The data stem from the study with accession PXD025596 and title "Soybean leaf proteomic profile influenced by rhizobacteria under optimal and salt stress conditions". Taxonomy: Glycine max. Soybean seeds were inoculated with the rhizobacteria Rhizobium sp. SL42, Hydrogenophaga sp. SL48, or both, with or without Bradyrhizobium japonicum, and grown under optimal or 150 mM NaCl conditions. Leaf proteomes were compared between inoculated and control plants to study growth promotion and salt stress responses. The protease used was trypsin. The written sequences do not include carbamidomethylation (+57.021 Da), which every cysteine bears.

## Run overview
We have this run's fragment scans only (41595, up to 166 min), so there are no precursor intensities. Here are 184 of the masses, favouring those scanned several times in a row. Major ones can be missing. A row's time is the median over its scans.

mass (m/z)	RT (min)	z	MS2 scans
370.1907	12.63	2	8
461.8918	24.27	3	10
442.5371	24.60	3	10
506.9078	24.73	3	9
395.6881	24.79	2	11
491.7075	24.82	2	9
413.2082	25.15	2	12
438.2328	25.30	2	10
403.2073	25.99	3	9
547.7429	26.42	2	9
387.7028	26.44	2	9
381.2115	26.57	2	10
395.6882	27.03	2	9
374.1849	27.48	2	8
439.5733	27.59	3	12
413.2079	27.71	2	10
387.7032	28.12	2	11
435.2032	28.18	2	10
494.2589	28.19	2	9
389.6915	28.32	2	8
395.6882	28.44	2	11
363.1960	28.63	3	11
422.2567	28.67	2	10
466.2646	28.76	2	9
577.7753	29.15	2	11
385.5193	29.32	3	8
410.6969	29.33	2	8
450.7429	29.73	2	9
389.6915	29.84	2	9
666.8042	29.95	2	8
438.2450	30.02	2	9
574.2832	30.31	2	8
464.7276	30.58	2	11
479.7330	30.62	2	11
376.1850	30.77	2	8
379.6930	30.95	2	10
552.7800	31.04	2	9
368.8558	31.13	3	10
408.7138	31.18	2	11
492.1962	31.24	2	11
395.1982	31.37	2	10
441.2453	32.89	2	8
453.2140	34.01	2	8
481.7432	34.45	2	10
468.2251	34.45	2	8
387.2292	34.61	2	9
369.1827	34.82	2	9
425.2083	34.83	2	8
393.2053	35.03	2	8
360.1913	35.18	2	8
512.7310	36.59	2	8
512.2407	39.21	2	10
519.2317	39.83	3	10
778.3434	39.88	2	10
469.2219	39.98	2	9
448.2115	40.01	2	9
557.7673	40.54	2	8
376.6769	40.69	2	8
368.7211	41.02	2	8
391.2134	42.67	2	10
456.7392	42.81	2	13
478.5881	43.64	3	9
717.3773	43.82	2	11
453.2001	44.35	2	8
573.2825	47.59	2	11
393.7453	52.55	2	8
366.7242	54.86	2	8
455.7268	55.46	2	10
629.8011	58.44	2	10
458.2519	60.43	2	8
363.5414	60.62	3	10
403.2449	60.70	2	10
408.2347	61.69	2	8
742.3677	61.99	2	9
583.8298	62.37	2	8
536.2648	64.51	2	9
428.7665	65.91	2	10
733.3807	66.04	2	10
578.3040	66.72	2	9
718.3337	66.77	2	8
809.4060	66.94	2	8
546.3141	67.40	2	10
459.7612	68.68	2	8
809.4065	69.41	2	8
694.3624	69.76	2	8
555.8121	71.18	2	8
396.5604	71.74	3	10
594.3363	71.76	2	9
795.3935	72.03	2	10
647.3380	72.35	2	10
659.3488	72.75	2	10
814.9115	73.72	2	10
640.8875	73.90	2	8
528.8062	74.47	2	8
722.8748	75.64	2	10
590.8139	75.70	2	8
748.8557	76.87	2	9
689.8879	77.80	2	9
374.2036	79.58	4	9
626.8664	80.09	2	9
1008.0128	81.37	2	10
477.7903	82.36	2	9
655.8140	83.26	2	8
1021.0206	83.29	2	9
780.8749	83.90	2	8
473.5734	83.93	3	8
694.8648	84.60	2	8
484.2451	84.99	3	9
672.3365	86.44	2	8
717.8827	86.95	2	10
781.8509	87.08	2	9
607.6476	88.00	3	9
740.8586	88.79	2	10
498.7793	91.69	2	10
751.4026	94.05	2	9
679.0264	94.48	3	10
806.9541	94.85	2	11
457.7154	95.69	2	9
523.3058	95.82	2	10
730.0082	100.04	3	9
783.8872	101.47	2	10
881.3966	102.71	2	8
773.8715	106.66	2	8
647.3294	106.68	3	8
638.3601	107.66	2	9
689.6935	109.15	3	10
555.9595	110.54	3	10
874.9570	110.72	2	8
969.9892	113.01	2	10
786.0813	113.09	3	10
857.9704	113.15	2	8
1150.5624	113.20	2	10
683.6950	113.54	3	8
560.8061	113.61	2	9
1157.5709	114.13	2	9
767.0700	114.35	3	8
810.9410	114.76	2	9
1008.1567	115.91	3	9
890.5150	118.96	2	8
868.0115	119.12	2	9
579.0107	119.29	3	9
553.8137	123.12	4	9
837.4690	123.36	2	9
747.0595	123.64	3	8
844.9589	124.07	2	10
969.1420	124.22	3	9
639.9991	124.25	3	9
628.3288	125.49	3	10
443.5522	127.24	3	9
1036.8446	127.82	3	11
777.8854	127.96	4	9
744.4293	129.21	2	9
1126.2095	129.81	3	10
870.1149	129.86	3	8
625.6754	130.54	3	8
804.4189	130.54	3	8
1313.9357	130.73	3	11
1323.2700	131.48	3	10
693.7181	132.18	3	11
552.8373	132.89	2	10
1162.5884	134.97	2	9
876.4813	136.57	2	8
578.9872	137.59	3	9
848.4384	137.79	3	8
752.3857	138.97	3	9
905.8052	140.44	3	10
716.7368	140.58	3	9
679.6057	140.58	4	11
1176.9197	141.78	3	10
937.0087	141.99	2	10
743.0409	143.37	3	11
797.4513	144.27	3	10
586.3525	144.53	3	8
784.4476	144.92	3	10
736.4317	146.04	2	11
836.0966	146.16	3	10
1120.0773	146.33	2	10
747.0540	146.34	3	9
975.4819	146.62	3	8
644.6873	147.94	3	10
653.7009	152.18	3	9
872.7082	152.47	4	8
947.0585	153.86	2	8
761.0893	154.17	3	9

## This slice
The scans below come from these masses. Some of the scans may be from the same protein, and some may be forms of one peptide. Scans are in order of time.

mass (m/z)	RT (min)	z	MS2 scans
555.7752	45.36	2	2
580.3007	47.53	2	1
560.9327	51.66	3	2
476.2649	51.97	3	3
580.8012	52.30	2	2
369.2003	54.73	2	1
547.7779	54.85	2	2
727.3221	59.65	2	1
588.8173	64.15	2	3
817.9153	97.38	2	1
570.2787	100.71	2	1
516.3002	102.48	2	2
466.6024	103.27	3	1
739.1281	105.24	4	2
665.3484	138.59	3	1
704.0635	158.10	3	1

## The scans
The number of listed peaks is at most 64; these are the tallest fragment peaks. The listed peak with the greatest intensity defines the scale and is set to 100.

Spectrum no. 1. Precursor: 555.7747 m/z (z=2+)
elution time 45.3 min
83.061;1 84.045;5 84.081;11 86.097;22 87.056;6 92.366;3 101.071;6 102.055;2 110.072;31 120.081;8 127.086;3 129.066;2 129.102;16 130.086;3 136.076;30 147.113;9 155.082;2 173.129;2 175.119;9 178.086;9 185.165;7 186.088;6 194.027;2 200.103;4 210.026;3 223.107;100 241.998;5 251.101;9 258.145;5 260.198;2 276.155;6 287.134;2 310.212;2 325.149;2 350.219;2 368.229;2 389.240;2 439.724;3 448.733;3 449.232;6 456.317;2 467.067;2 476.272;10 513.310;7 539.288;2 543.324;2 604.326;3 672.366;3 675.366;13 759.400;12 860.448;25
Assigned peaks:
ion	m/z
y1 +K	147.113
y2 +E	276.155
y3 +L	389.240
y4 +S	476.272
y5 +Q	604.326
y6 +A	675.366
y8 +GQ	860.448
b2 +SY	251.101
y1-H2O	129.102
y1-NH3	130.086
y2-H2O	258.145
a2	223.107
GQ internal	186.088
QA internal	200.103
AQS internal	287.134
imm. E-H2O	84.045
imm. K-NH3	84.081
imm. L/I	86.097
imm. Q	101.071
imm. E	102.055
imm. Y	136.076
Best hit: SYGQAQSLEK
Confidence: 99%
Other possibilities: none close

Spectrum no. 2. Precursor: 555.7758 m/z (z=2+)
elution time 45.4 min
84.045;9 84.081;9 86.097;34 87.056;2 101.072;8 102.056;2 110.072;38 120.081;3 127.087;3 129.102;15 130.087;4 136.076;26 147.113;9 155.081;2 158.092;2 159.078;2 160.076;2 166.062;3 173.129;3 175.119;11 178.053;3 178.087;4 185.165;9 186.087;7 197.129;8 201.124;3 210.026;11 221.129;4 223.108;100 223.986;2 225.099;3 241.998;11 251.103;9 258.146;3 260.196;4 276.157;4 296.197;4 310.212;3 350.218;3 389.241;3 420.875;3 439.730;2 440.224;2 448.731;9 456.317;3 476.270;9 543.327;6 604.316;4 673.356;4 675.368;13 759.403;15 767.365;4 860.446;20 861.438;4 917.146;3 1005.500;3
Same precursor as scan 1 and at about the same time. Recurring here: that scan's b2, y1, y2, y3, y4, y6 and y8.
Assigned peaks:
ion	m/z
y1 +K	147.113
y2 +E	276.157
y3 +L	389.241
y4 +S	476.270
y6 +AQ	675.368
y8 +GQ	860.446
b2 +SY	251.103
y1-H2O	129.102
y1-NH3	130.087
y2-H2O	258.146
y9-H2O	1005.500
a2	223.108
GQ-CO internal	158.092
SL-CO internal	173.129
GQ internal	186.087
SL internal	201.124
imm. E-H2O	84.045
imm. K-NH3	84.081
imm. L/I	86.097
imm. Q	101.072
imm. E	102.056
imm. Y	136.076
Best hit: SYGQAQSLEK
Confidence: 99%
Other possibilities: none close

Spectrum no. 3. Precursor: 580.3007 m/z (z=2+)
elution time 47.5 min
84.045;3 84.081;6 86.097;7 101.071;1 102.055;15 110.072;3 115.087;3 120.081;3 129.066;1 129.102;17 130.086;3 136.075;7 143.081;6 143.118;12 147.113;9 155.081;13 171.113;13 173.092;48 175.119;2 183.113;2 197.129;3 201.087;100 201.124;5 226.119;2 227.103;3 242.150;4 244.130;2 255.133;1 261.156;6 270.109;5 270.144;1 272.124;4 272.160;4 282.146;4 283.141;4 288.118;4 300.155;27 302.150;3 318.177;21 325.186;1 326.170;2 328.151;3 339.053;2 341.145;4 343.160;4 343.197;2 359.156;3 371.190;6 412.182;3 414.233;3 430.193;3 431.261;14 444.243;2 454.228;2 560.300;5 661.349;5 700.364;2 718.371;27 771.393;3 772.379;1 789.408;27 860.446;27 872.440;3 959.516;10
Assigned peaks:
ion	m/z
y1 +K	147.113
y2 +N	261.156
y3 +G	318.177
y4 +I	431.261
y5 +E	560.300
y6 +T	661.349
y7 +G	718.371
y8 +A	789.408
y9 +A	860.446
y10 +V	959.516
b2 +AE	201.087
b3 +V	300.155
b4 +A	371.190
y1-H2O	129.102
y1-NH3	130.086
y2-NH3	244.130
y4-NH3	414.233
y7-H2O	700.364
y8-H2O	771.393
y8-NH3	772.379
b3-H2O	282.146
a2	173.092
a3	272.160
a4	343.197
AG-CO internal	101.071
AA-CO internal	115.087
AG internal	129.066
AA internal	143.081
VA-CO internal	143.118
VA internal	171.113
VAA internal	242.150
GTE-H2O internal	270.109
GTE internal	288.118
AGTE internal	359.156
imm. E-H2O	84.045
imm. K-NH3	84.081
imm. L/I	86.097
imm. E	102.055
Best hit: AEVAAGTEIGNK
Confidence: 99%
Other possibilities: none close

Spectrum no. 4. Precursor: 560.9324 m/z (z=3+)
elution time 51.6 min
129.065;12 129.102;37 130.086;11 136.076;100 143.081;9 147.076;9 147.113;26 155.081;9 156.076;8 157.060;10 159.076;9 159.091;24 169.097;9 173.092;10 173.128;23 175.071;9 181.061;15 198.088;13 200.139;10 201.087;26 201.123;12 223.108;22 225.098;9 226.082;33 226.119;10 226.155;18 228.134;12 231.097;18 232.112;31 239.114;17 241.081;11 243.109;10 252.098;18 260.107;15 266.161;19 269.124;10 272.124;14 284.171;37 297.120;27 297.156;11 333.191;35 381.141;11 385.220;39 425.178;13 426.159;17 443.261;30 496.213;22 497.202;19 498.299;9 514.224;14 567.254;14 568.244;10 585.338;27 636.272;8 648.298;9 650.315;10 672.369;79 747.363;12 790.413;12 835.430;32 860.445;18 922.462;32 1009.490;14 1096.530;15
Assigned peaks:
ion	m/z
y1 +K	147.113
y2 +H	284.171
y3 +T	385.220
y4 +I	498.299
y5 +S	585.338
y6 +S	672.369
y7 +Y	835.430
y8 +S	922.462
y9 +S	1009.490
y10 +S	1096.530
b2 +QN	243.109
b5 +AEA	514.224
y1-H2O	129.102
y1-NH3	130.086
y2-H2O	266.161
b2-H2O	225.098
b2-NH3	226.082
b3-NH3	297.120
b4-H2O	425.178
b4-NH3	426.159
b5-H2O	496.213
b5-NH3	497.202
b6-H2O	567.254
b6-NH3	568.244
AA internal	143.081
SS-CO internal	147.076
SS-H2O internal	157.060
AS internal	159.076
AE-CO internal	173.092
SI-CO internal	173.128
SS internal	175.071
AE internal	201.087
SI internal	201.123
TH internal	239.114
AEA internal	272.124
imm. Y	136.076
Best hit: QNAEAASSSYSSITHK
Confidence: 99%
Other possibilities: none close

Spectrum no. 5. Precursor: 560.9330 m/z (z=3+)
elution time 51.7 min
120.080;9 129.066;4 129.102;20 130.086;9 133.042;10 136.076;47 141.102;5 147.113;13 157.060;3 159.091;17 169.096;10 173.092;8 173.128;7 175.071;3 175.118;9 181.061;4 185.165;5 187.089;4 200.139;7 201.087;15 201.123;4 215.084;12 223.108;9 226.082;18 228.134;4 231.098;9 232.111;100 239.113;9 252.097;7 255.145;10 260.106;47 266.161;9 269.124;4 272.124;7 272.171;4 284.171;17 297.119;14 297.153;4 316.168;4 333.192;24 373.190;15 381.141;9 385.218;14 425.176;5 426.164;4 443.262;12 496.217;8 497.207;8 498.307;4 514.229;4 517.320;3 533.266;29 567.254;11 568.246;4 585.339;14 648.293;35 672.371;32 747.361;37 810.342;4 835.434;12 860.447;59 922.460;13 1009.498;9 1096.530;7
The same precursor as scan 4 and at about the same time. The peaks in common include that scan's y3, y4, y5, y6, y7, y8, y9 and y10.
Assigned peaks:
ion	m/z
y1 +K	147.113
y2 +H	284.171
y3 +T	385.218
y4 +I	498.307
y5 +S	585.339
y6 +S	672.371
y7 +Y	835.434
y8 +S	922.460
y9 +S	1009.498
y10 +S	1096.530
b5	514.229
y1-H2O	129.102
y1-NH3	130.086
y2-H2O	266.161
b2-NH3	226.082
b3-NH3	297.119
b4-H2O	425.176
b4-NH3	426.164
b5-H2O	496.217
b5-NH3	497.207
b6-H2O	567.254
b6-NH3	568.246
AEA internal	272.124
imm. Y	136.076
Best hit: QNAEAASSSYSSITHK
Confidence: 99%
Other possibilities: none close

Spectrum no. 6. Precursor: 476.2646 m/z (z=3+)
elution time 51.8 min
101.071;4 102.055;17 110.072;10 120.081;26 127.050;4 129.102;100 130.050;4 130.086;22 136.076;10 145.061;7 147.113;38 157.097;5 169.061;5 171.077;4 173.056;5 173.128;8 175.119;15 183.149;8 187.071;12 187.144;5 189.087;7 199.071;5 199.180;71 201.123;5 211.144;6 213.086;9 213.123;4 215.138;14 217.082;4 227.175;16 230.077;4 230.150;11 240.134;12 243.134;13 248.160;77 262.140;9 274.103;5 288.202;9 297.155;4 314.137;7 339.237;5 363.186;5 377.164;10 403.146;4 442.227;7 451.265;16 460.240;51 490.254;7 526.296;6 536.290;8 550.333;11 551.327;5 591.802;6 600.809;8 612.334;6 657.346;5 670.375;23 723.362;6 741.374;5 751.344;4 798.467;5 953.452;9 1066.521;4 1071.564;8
Assigned peaks:
ion	m/z
y1 +K	147.113
y2 +T	248.160
y3 +D	363.186
y4 +P	460.240
y6 +PI	670.375
y7 +K	798.467
y10 +SGE	1071.564
y10²⁺	536.290
y11²⁺ +E	600.809
y12²⁺ +I	657.346
b2 +II	227.175
y1-H2O	129.102
y1-NH3	130.086
y2-H2O	230.150
y4-H2O	442.227
y11-H2O²⁺	591.802
a2	199.180
SG-H2O internal	127.050
SG internal	145.061
GE-H2O internal	169.061
PI-CO internal	183.149
GE internal	187.071
ES-CO internal	189.087
ES-H2O internal	199.071
PI internal	211.144
PD internal	213.086
IE-CO internal	215.138
ES internal	217.082
IE internal	243.134
ESG internal	274.103
KPI internal	339.237
ESGE internal	403.146
imm. E	102.055
Best hit: IIESGEKPIPDTK
Confidence: 99%
Other possibilities: none close

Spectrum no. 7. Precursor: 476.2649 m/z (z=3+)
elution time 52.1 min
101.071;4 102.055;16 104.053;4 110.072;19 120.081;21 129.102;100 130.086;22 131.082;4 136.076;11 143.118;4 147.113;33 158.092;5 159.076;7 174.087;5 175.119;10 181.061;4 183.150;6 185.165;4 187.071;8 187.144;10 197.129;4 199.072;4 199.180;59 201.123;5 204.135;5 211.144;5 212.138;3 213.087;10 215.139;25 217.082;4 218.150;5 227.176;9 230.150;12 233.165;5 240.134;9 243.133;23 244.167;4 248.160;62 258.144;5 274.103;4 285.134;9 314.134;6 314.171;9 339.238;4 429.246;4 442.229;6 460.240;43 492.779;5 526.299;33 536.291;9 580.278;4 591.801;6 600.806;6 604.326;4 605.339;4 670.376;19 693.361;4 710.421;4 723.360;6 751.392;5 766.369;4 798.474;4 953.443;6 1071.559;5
Same precursor as scan 6 and at about the same time. Shared peaks include that scan's y1, y2, y4, y6, y7, y10, y10²⁺ and y11²⁺.
Assigned peaks:
ion	m/z
y1 +K	147.113
y2 +T	248.160
y4 +PD	460.240
y6 +PI	670.376
y7 +K	798.474
y9²⁺ +GE	492.779
y10 +S	1071.559
y10²⁺	536.291
y11²⁺ +E	600.806
b2 +II	227.176
y1-H2O	129.102
y1-NH3	130.086
y2-H2O	230.150
y4-H2O	442.229
y11-H2O²⁺	591.801
a2	199.180
ESG internal	274.103
PDT internal	314.134
KPI internal	339.238
imm. E	102.055
Best hit: IIESGEKPIPDTK
Confidence: 99%
Other possibilities: none close

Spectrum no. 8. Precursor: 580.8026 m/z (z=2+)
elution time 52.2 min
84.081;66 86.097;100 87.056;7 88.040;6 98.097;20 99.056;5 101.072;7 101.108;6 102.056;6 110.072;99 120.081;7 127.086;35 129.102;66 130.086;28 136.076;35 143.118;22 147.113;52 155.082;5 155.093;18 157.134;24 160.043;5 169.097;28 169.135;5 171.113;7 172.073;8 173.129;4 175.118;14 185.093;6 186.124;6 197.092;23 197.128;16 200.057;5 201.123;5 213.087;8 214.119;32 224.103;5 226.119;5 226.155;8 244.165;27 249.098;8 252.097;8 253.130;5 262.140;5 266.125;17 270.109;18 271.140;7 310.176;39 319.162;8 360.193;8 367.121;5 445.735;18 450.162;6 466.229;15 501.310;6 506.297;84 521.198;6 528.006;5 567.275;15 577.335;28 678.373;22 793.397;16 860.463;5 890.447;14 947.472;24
Assigned peaks:
ion	m/z
y1 +K	147.113
y2 +Y	310.176
y4 +PV	506.297
y5 +A	577.335
y6 +T	678.373
y8²⁺ +PD	445.735
y9 +G	947.472
b2 +VN	214.119
b3 +G	271.140
y1-H2O	129.102
y1-NH3	130.086
b2-NH3	197.092
b3-H2O	253.130
a2	186.124
GPD internal	270.109
PVY internal	360.193
imm. K-NH3	84.081
imm. N	87.056
imm. D	88.040
imm. K	101.108
imm. Y	136.076
Best hit: VNGPDTAPVYK
Confidence: 99%
Other possibilities: none close

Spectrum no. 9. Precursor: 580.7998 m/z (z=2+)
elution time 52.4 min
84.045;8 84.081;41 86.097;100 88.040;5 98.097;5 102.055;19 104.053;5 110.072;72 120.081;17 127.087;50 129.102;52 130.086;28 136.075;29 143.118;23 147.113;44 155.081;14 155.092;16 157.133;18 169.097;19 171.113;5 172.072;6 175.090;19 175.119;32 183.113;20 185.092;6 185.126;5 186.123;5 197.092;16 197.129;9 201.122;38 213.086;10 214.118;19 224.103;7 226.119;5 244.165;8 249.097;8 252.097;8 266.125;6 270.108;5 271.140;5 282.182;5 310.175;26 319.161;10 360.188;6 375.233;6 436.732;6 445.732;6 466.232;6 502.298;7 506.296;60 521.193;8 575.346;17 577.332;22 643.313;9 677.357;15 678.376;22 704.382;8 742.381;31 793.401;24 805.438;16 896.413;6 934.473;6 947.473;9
The same precursor as scan 8 and at about the same time. Shared peaks include that scan's b3, y1, y2, y4, y5, y6, y8²⁺ and y9.
Assigned peaks:
ion	m/z
y1 +K	147.113
y2 +Y	310.175
y4 +PV	506.296
y5 +A	577.332
y6 +T	678.376
y7 +D	793.401
y8²⁺ +P	445.732
y9 +G	947.473
b2 +VN	214.118
b3 +G	271.140
y1-H2O	129.102
y1-NH3	130.086
y8-H2O²⁺	436.732
b2-NH3	197.092
a2	186.123
GPD internal	270.108
PVY internal	360.188
imm. K-NH3	84.081
imm. D	88.040
imm. Y	136.075
Best hit: VNGPDTAPVYK
Confidence: 99%
Other possibilities: none close

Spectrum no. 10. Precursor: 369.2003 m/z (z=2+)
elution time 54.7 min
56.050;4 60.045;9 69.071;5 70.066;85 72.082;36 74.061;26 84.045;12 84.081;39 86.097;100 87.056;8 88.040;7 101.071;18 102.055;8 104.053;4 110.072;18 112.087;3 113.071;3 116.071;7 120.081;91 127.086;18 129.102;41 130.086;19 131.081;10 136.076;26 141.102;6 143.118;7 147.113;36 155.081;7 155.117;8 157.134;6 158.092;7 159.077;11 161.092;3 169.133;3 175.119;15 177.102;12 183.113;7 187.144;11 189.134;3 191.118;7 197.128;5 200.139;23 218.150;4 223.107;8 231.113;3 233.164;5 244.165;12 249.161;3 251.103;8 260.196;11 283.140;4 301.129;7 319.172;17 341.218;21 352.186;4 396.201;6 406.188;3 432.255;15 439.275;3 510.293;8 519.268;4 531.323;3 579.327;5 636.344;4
Assigned peaks:
ion	m/z
y1 +R	175.119
y3 +GS	319.172
y4 +L	432.255
y5 +F	579.327
y6 +G	636.344
b2 +TG	159.077
y1-NH3	158.092
a1	74.061
a2	131.081
imm. S	60.045
imm. L/I	86.097
imm. R-NH3	112.087
imm. F	120.081
Best hit: TGFLGSR
Confidence: 95%
Other possibilities: none close

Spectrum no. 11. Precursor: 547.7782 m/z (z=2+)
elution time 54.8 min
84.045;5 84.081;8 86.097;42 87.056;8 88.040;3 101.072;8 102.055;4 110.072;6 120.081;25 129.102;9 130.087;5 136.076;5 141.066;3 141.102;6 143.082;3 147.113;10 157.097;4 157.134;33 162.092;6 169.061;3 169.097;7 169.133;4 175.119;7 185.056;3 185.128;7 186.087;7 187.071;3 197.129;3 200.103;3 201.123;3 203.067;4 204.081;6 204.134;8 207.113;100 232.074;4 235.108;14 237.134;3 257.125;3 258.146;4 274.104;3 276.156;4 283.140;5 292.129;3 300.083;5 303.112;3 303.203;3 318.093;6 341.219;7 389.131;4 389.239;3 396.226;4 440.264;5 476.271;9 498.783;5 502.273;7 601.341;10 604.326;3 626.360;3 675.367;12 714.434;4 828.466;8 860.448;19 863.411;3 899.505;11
Assigned peaks:
ion	m/z
y1 +K	147.113
y2 +E	276.156
y3 +L	389.239
y4 +S	476.271
y5 +Q	604.326
y6 +A	675.367
y8 +GQ	860.448
b2 +SF	235.108
b3 +G	292.129
y1-H2O	129.102
y1-NH3	130.087
y2-H2O	258.146
a2	207.113
GQ internal	186.087
QA internal	200.103
SL internal	201.123
GQA internal	257.125
imm. E-H2O	84.045
imm. K-NH3	84.081
imm. L/I	86.097
imm. Q	101.072
imm. E	102.055
imm. F	120.081
Best hit: SFGQAQSLEK
Confidence: 99%
Other possibilities: none close

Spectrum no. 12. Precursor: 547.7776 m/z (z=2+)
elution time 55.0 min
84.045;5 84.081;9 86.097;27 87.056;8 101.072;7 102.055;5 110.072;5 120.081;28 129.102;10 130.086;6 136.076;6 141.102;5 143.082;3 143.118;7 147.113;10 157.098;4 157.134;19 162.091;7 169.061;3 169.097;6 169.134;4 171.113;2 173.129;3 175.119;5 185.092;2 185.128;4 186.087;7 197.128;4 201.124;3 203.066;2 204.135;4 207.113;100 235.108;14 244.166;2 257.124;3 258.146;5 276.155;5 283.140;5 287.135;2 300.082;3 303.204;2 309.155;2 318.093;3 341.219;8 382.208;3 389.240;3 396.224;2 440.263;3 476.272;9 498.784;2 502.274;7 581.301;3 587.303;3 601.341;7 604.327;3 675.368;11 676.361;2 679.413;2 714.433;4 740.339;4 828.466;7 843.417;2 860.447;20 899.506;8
The same precursor as scan 11 and at about the same time. Recurring here: scan 11's b2, y1, y2, y3, y4, y5, y6 and y8.
Assigned peaks:
ion	m/z
y1 +K	147.113
y2 +E	276.155
y3 +L	389.240
y4 +S	476.272
y5 +Q	604.327
y6 +A	675.368
y8 +GQ	860.447
b2 +SF	235.108
y1-H2O	129.102
y1-NH3	130.086
y2-H2O	258.146
y5-NH3	587.303
y8-NH3	843.417
a2	207.113
SL-CO internal	173.129
GQ internal	186.087
SL internal	201.124
GQA internal	257.124
AQS internal	287.135
imm. E-H2O	84.045
imm. K-NH3	84.081
imm. L/I	86.097
imm. Q	101.072
imm. E	102.055
imm. F	120.081
Best hit: SFGQAQSLEK
Confidence: 99%
Other possibilities: none close

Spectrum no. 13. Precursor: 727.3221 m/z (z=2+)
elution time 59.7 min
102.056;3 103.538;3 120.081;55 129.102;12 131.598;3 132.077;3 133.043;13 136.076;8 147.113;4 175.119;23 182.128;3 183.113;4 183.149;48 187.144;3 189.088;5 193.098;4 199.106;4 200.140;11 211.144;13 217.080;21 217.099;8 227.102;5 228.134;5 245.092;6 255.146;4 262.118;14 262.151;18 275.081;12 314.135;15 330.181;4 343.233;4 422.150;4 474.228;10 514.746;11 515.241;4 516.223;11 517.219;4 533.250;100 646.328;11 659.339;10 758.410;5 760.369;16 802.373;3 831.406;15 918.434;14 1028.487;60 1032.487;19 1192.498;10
Assigned peaks:
ion	m/z
y1 +R	175.119
y4 +PTC	533.250
y5 +I	646.328
y6 +N	760.369
y7 +A	831.406
y8 +S	918.434
y9 +N	1032.487
y10 +C	1192.498
b2 +FN	262.118
b3 +C	422.150
y4-H2O	515.241
y4-NH3	516.223
b2-NH3	245.092
IP-CO internal	183.149
PT internal	199.106
NI-CO internal	200.140
IP internal	211.144
NI internal	228.134
NC internal	275.081
imm. F	120.081
imm. C(cam)	133.043
Best hit: FNCNSANIPTCR
Confidence: 99%
Other possibilities: none close

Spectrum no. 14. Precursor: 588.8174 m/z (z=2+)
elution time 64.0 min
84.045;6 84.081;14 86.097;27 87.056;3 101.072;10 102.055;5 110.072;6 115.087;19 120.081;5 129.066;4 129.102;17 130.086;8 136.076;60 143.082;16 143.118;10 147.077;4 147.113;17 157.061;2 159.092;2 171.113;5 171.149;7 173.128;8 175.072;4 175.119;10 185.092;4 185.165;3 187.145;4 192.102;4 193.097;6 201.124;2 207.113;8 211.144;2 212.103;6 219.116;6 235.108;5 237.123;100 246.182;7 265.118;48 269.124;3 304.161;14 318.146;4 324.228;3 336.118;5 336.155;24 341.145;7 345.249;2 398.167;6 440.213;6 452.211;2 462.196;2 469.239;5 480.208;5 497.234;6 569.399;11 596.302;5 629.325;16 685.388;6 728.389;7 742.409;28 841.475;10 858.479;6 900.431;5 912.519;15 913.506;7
Assigned peaks:
ion	m/z
y1 +K	147.113
y2 +V	246.182
y3 +V	345.249
y6 +PNE	685.388
y7 +G	742.409
y8 +V	841.475
y9 +A	912.519
b2 +TY	265.118
b3 +A	336.155
y1-H2O	129.102
y1-NH3	130.086
b3-H2O	318.146
a2	237.123
AV-CO internal	143.118
AV internal	171.113
YA-CO internal	207.113
PN internal	212.103
YA internal	235.108
GPN internal	269.124
PNE internal	341.145
GPNE internal	398.167
PNEV internal	440.213
imm. E-H2O	84.045
imm. K-NH3	84.081
imm. N	87.056
imm. E	102.055
imm. Y	136.076
Best hit: TYAVGPNEVVK
Confidence: 99%
Other possibilities: none close

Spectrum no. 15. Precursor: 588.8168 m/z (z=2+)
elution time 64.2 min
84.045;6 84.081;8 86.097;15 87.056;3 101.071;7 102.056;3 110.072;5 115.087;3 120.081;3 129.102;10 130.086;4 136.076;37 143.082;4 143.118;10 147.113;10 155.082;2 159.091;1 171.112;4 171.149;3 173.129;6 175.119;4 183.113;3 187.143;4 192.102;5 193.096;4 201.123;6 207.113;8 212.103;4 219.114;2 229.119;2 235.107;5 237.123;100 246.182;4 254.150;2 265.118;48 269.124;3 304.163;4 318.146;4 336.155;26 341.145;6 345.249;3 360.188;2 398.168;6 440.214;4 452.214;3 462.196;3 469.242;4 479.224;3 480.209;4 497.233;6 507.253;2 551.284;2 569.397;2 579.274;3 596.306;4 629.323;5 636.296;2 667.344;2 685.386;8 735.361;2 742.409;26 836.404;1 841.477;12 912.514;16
The same precursor as scan 14 and at about the same time. Shared peaks include scan 14's b3, y1, y2, y3, y6, y7, y8 and y9.
Assigned peaks:
ion	m/z
y1 +K	147.113
y2 +V	246.182
y3 +V	345.249
y6 +PNE	685.386
y7 +G	742.409
y8 +V	841.477
y9 +A	912.514
b2 +TY	265.118
b3 +A	336.155
y1-H2O	129.102
y1-NH3	130.086
b3-H2O	318.146
a2	237.123
AV-CO internal	143.118
GP internal	155.082
AV internal	171.112
EV-CO internal	201.123
YA-CO internal	207.113
PN internal	212.103
EV internal	229.119
YA internal	235.107
VGP internal	254.150
GPN internal	269.124
PNE internal	341.145
GPNE internal	398.168
PNEV internal	440.214
imm. E-H2O	84.045
imm. K-NH3	84.081
imm. N	87.056
imm. E	102.056
imm. Y	136.076
Best hit: TYAVGPNEVVK
Confidence: 99%
Other possibilities: none close

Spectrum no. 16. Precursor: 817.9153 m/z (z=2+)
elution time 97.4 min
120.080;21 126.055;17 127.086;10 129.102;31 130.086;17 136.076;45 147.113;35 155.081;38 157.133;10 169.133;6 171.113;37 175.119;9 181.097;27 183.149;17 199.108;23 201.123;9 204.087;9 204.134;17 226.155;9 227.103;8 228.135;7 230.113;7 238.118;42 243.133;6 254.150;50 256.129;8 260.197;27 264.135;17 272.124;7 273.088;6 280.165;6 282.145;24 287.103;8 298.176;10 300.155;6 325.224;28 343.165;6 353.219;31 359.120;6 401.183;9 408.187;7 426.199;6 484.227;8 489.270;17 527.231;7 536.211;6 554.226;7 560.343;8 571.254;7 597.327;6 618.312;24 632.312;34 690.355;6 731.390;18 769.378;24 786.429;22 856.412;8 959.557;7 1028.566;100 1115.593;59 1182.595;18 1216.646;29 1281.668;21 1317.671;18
Assigned peaks:
ion	m/z
y1 +K	147.113
y2 +I	260.197
y4 +ND	489.270
y5 +E	618.312
y6 +I	731.390
y9 +PLS	1028.566
y10 +S	1115.593
y11 +T	1216.646
y12 +T	1317.671
y1-H2O	129.102
y1-NH3	130.086
b4-H2O	401.183
GPT-H2O internal	238.118
GPT internal	256.129
SPL-H2O internal	280.165
PTT-H2O internal	282.145
SPL internal	298.176
PTT internal	300.155
END internal	359.120
PTTSPL internal	597.327
imm. Y	136.076
Best hit: YGPTTSPLSIENDIK
Confidence: 99%
Other possibilities: none close

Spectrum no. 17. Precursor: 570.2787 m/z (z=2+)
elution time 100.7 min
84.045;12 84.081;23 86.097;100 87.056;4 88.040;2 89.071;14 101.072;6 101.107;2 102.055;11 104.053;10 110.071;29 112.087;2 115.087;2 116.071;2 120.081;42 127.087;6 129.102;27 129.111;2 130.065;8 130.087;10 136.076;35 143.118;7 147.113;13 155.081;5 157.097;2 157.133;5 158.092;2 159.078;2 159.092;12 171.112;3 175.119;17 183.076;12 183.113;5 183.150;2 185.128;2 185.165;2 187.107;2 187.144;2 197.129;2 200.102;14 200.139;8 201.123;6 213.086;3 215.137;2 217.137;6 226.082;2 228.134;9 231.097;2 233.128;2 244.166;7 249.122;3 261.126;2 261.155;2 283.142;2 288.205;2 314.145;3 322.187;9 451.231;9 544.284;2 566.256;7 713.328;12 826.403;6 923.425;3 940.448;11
Assigned peaks:
ion	m/z
y1 +R	175.119
y2 +F	322.187
y3 +E	451.231
y4 +D	566.256
y5 +F	713.328
y6 +L	826.403
y7 +N	940.448
b2 +AQ	200.102
b3 +N	314.145
y1-NH3	158.092
y7-NH3	923.425
b2-NH3	183.076
NL-CO internal	200.139
NL internal	228.134
imm. E-H2O	84.045
imm. L/I	86.097
imm. N	87.056
imm. D	88.040
imm. Q	101.072
imm. E	102.055
imm. R-NH3	112.087
imm. F	120.081
Best hit: AQNLFDEFR
Confidence: 99%
Other possibilities: none close

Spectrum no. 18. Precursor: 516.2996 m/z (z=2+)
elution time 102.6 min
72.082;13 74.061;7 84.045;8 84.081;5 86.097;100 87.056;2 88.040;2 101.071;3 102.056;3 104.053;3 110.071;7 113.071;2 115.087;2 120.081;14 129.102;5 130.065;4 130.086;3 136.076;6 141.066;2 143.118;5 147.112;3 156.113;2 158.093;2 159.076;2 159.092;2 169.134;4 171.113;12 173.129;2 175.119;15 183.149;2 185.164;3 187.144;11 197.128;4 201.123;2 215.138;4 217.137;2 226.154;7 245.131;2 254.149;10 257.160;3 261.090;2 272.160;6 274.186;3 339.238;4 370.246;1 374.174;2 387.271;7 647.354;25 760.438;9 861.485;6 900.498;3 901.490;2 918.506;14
Assigned peaks:
ion	m/z
y1 +R	175.119
y2 +V	274.186
y3 +L	387.271
y5 +ME	647.354
y6 +L	760.438
y7 +T	861.485
y8 +G	918.506
b2 +IG	171.113
b3 +T	272.160
y1-NH3	158.093
y2-NH3	257.160
y3-NH3	370.246
y8-H2O	900.498
b3-H2O	254.149
a2	143.118
GT-H2O internal	141.066
GT internal	159.076
TL-CO internal	187.144
TL-H2O internal	197.128
TL internal	215.138
LM-CO internal	217.137
LM internal	245.131
ME internal	261.090
LME internal	374.174
imm. V	72.082
imm. T	74.061
imm. E-H2O	84.045
imm. L/I	86.097
imm. E	102.056
imm. M	104.053
Best hit: IGTLMELVR
Confidence: 99%
Other possibilities: none close

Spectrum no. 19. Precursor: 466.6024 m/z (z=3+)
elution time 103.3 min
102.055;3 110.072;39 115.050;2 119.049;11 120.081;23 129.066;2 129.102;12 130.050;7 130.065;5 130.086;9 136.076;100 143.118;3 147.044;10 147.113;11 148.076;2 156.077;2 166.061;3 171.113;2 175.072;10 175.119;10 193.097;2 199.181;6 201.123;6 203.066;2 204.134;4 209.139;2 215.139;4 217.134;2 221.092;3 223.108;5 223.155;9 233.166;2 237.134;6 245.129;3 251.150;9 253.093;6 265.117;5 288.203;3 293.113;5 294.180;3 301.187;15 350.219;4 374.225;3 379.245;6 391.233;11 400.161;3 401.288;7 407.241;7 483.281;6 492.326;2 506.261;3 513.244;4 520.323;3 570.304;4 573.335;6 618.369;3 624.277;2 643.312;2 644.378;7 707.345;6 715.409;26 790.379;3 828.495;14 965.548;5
Assigned peaks:
ion	m/z
y1 +R	175.119
y2 +L	288.203
y3 +L	401.288
y5 +GD	573.335
y6 +A	644.378
y7 +A	715.409
y8 +I	828.495
y9 +H	965.548
y9²⁺	483.281
b2 +YG	221.092
b5 +LVH	570.304
a2	193.097
AG internal	129.066
GL-CO internal	143.118
GL internal	171.113
VH-CO internal	209.139
HI-CO internal	223.155
VH internal	237.134
HI internal	251.150
LVH internal	350.219
GLVH internal	407.241
imm. H	110.072
imm. Y	136.076
Best hit: YGLVHIAAGDLLR
Confidence: 99%
Other possibilities: none close

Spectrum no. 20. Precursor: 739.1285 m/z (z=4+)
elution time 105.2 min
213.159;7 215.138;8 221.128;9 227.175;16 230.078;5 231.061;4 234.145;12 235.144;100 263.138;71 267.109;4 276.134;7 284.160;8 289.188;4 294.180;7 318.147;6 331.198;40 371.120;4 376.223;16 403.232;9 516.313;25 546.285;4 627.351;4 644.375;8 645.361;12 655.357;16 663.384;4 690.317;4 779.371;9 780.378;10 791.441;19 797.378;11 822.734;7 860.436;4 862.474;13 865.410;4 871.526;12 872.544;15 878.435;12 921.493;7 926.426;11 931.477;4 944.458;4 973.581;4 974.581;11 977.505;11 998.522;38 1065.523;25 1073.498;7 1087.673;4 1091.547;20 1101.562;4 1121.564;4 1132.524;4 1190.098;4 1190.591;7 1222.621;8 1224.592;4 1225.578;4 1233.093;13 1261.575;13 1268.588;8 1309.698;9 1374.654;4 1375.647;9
Assigned peaks:
ion	m/z
y2 +SK	234.145
y3 +P	331.198
y5 +GK	516.313
y6 +Q	644.375
y7 +F	791.441
y8 +A	862.474
y9 +D	977.505
y10 +N	1091.547
y19²⁺	1065.523
y22²⁺ +STF	1233.093
b2 +YV	263.138
b3 +I	376.223
y6-NH3	627.351
y22-NH3²⁺	1224.592
a2	235.144
VI internal	213.159
IL internal	227.175
ND internal	230.078
FQ internal	276.134
Best hit: YVILSTFPERPTTDEINDAFQGKPSK
Confidence: 99%
Other possibilities: none close

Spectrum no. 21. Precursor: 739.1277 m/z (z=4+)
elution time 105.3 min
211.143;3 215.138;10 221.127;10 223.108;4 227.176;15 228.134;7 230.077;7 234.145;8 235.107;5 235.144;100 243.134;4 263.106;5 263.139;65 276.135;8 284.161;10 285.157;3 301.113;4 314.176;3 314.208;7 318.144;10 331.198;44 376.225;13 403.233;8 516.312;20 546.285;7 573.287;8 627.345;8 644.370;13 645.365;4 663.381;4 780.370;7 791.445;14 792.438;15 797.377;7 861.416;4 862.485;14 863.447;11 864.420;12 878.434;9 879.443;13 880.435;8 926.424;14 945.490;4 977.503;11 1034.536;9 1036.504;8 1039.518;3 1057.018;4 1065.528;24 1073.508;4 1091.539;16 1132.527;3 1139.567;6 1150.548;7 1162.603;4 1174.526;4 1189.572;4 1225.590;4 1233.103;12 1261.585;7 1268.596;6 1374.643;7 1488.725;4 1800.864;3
Same precursor as scan 20 and at about the same time. Recurring here: that scan's y5, y6, y7, y8, y9, y10, y19²⁺ and y22²⁺.
Assigned peaks:
ion	m/z
y2 +SK	234.145
y3 +P	331.198
y5 +GK	516.312
y6 +Q	644.370
y7 +F	791.445
y8 +A	862.485
y9 +D	977.503
y10 +N	1091.539
y10²⁺	546.285
y19²⁺	1065.528
y21²⁺ +TF	1189.572
y22²⁺ +S	1233.103
b2 +YV	263.139
b3 +I	376.225
y3-NH3	314.176
y6-NH3	627.345
y19-NH3²⁺	1057.018
b19-NH3²⁺	1073.508
a2	235.144
EI-CO internal	215.138
IL internal	227.176
IN internal	228.134
ND internal	230.077
EI internal	243.134
FQ internal	276.135
NDA internal	301.113
ILS internal	314.208
Best hit: YVILSTFPERPTTDEINDAFQGKPSK
Confidence: 99%
Other possibilities: none close

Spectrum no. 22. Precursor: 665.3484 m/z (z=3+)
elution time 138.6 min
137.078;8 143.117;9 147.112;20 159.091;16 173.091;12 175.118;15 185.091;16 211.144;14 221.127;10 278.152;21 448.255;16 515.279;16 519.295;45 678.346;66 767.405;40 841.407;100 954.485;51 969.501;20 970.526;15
Assigned peaks:
ion	m/z
y1 +K	147.112
y2 +M	278.152
y4 +GL	448.255
y5 +A	519.295
y7 +TF	767.405
y9 +TT	969.501
b5	515.279
b6 +Y	678.346
b7 +Y	841.407
b8 +I	954.485
AT internal	173.091
Best hit: KGDTLYYIATTTFAGLMK
Confidence: 99%
Other possibilities: none close

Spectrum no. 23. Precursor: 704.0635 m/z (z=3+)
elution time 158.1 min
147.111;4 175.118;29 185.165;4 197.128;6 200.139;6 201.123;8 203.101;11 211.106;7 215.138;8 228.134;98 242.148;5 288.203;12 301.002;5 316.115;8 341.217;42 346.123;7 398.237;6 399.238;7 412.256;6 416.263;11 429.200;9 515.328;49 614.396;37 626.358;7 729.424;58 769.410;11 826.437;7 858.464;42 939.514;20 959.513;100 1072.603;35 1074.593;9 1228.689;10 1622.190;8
Assigned peaks:
ion	m/z
y1 +R	175.118
y2 +L	288.203
y3 +Q	416.263
y4 +V	515.328
y5 +V	614.396
y6 +D	729.424
y7 +E	858.464
y8 +T	959.513
y9 +I	1072.603
y11 +GV	1228.689
b2 +IN	228.134
b3 +I	341.217
b7	769.410
b9 +LG	939.514
y3-NH3	399.238
b2-NH3	211.106
a2	200.139
IT-H2O internal	197.128
IT internal	215.138
QL internal	242.148
AED internal	316.115
TED internal	346.123
NIIA internal	412.256
IAED internal	429.200
Best hit: INIIAEDLGVITEDVVQLR
Confidence: 99%
Other possibilities: none close

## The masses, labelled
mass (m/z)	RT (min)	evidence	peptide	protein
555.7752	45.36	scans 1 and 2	SYGQAQSLEK	a variant or close relative of adenylate kinase (I1MI09)
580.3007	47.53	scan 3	AEVAAGTEIGNK	adenylate kinase (I1MI09)
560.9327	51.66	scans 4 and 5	QNAEAASSSYSSITHK	adenylate kinase (I1MI09)
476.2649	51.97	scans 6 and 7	IIESGEKPIPDTK	adenylate kinase (I1MI09)
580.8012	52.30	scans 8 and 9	VNGPDTAPVYK	Glutathione peroxidase (C6SY48)
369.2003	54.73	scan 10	TGFLGSR	Glutathione peroxidase (C6SY48)
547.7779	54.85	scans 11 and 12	SFGQAQSLEK	adenylate kinase (I1MI09)
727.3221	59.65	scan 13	FNCNSANIPTCR	LysM domain-containing protein (I1K380)
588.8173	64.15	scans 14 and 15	TYAVGPNEVVK	LysM domain-containing protein (I1K380)
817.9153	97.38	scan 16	YGPTTSPLSIENDIK	Glutathione peroxidase (C6SY48)
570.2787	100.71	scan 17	AQNLFDEFR	4-alpha-glucanotransferase (I1KBB6)
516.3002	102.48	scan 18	IGTLMELVR	adenylate kinase (I1MI09)
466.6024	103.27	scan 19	YGLVHIAAGDLLR	a variant or close relative of adenylate kinase (I1MI09)
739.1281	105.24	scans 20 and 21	YVILSTFPERPTTDEINDAFQGKPSK	adenylate kinase (I1MI09)
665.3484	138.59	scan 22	KGDTLYYIATTTFAGLMK	LysM domain-containing protein (I1K380)
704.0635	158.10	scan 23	INIIAEDLGVITEDVVQLR	4-alpha-glucanotransferase (I1KBB6)

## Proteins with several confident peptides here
- Scans 1, 2, 3, 4, 5, 6, 7, 11, 12, 18, 19, 20 and 21: 8 peptides of adenylate kinase (LOC100818830, I1MI09) or of its close relatives.
- Scans 8, 9, 10 and 16: 3 peptides of Glutathione peroxidase (C6SY48). These scans cover residues 107-117, 124-130 and 150-164 of its 170 residues.
- Scans 13, 14, 15 and 22: 3 peptides of LysM domain-containing protein (LOC100804190, I1K380). These scans cover residues 36-47, 88-98 and 122-139 of its 375 residues.
- Scans 17 and 23: 2 peptides of 4-alpha-glucanotransferase (LOC100795007, I1KBB6). These scans cover residues 355-363 and 407-425 of its 568 residues.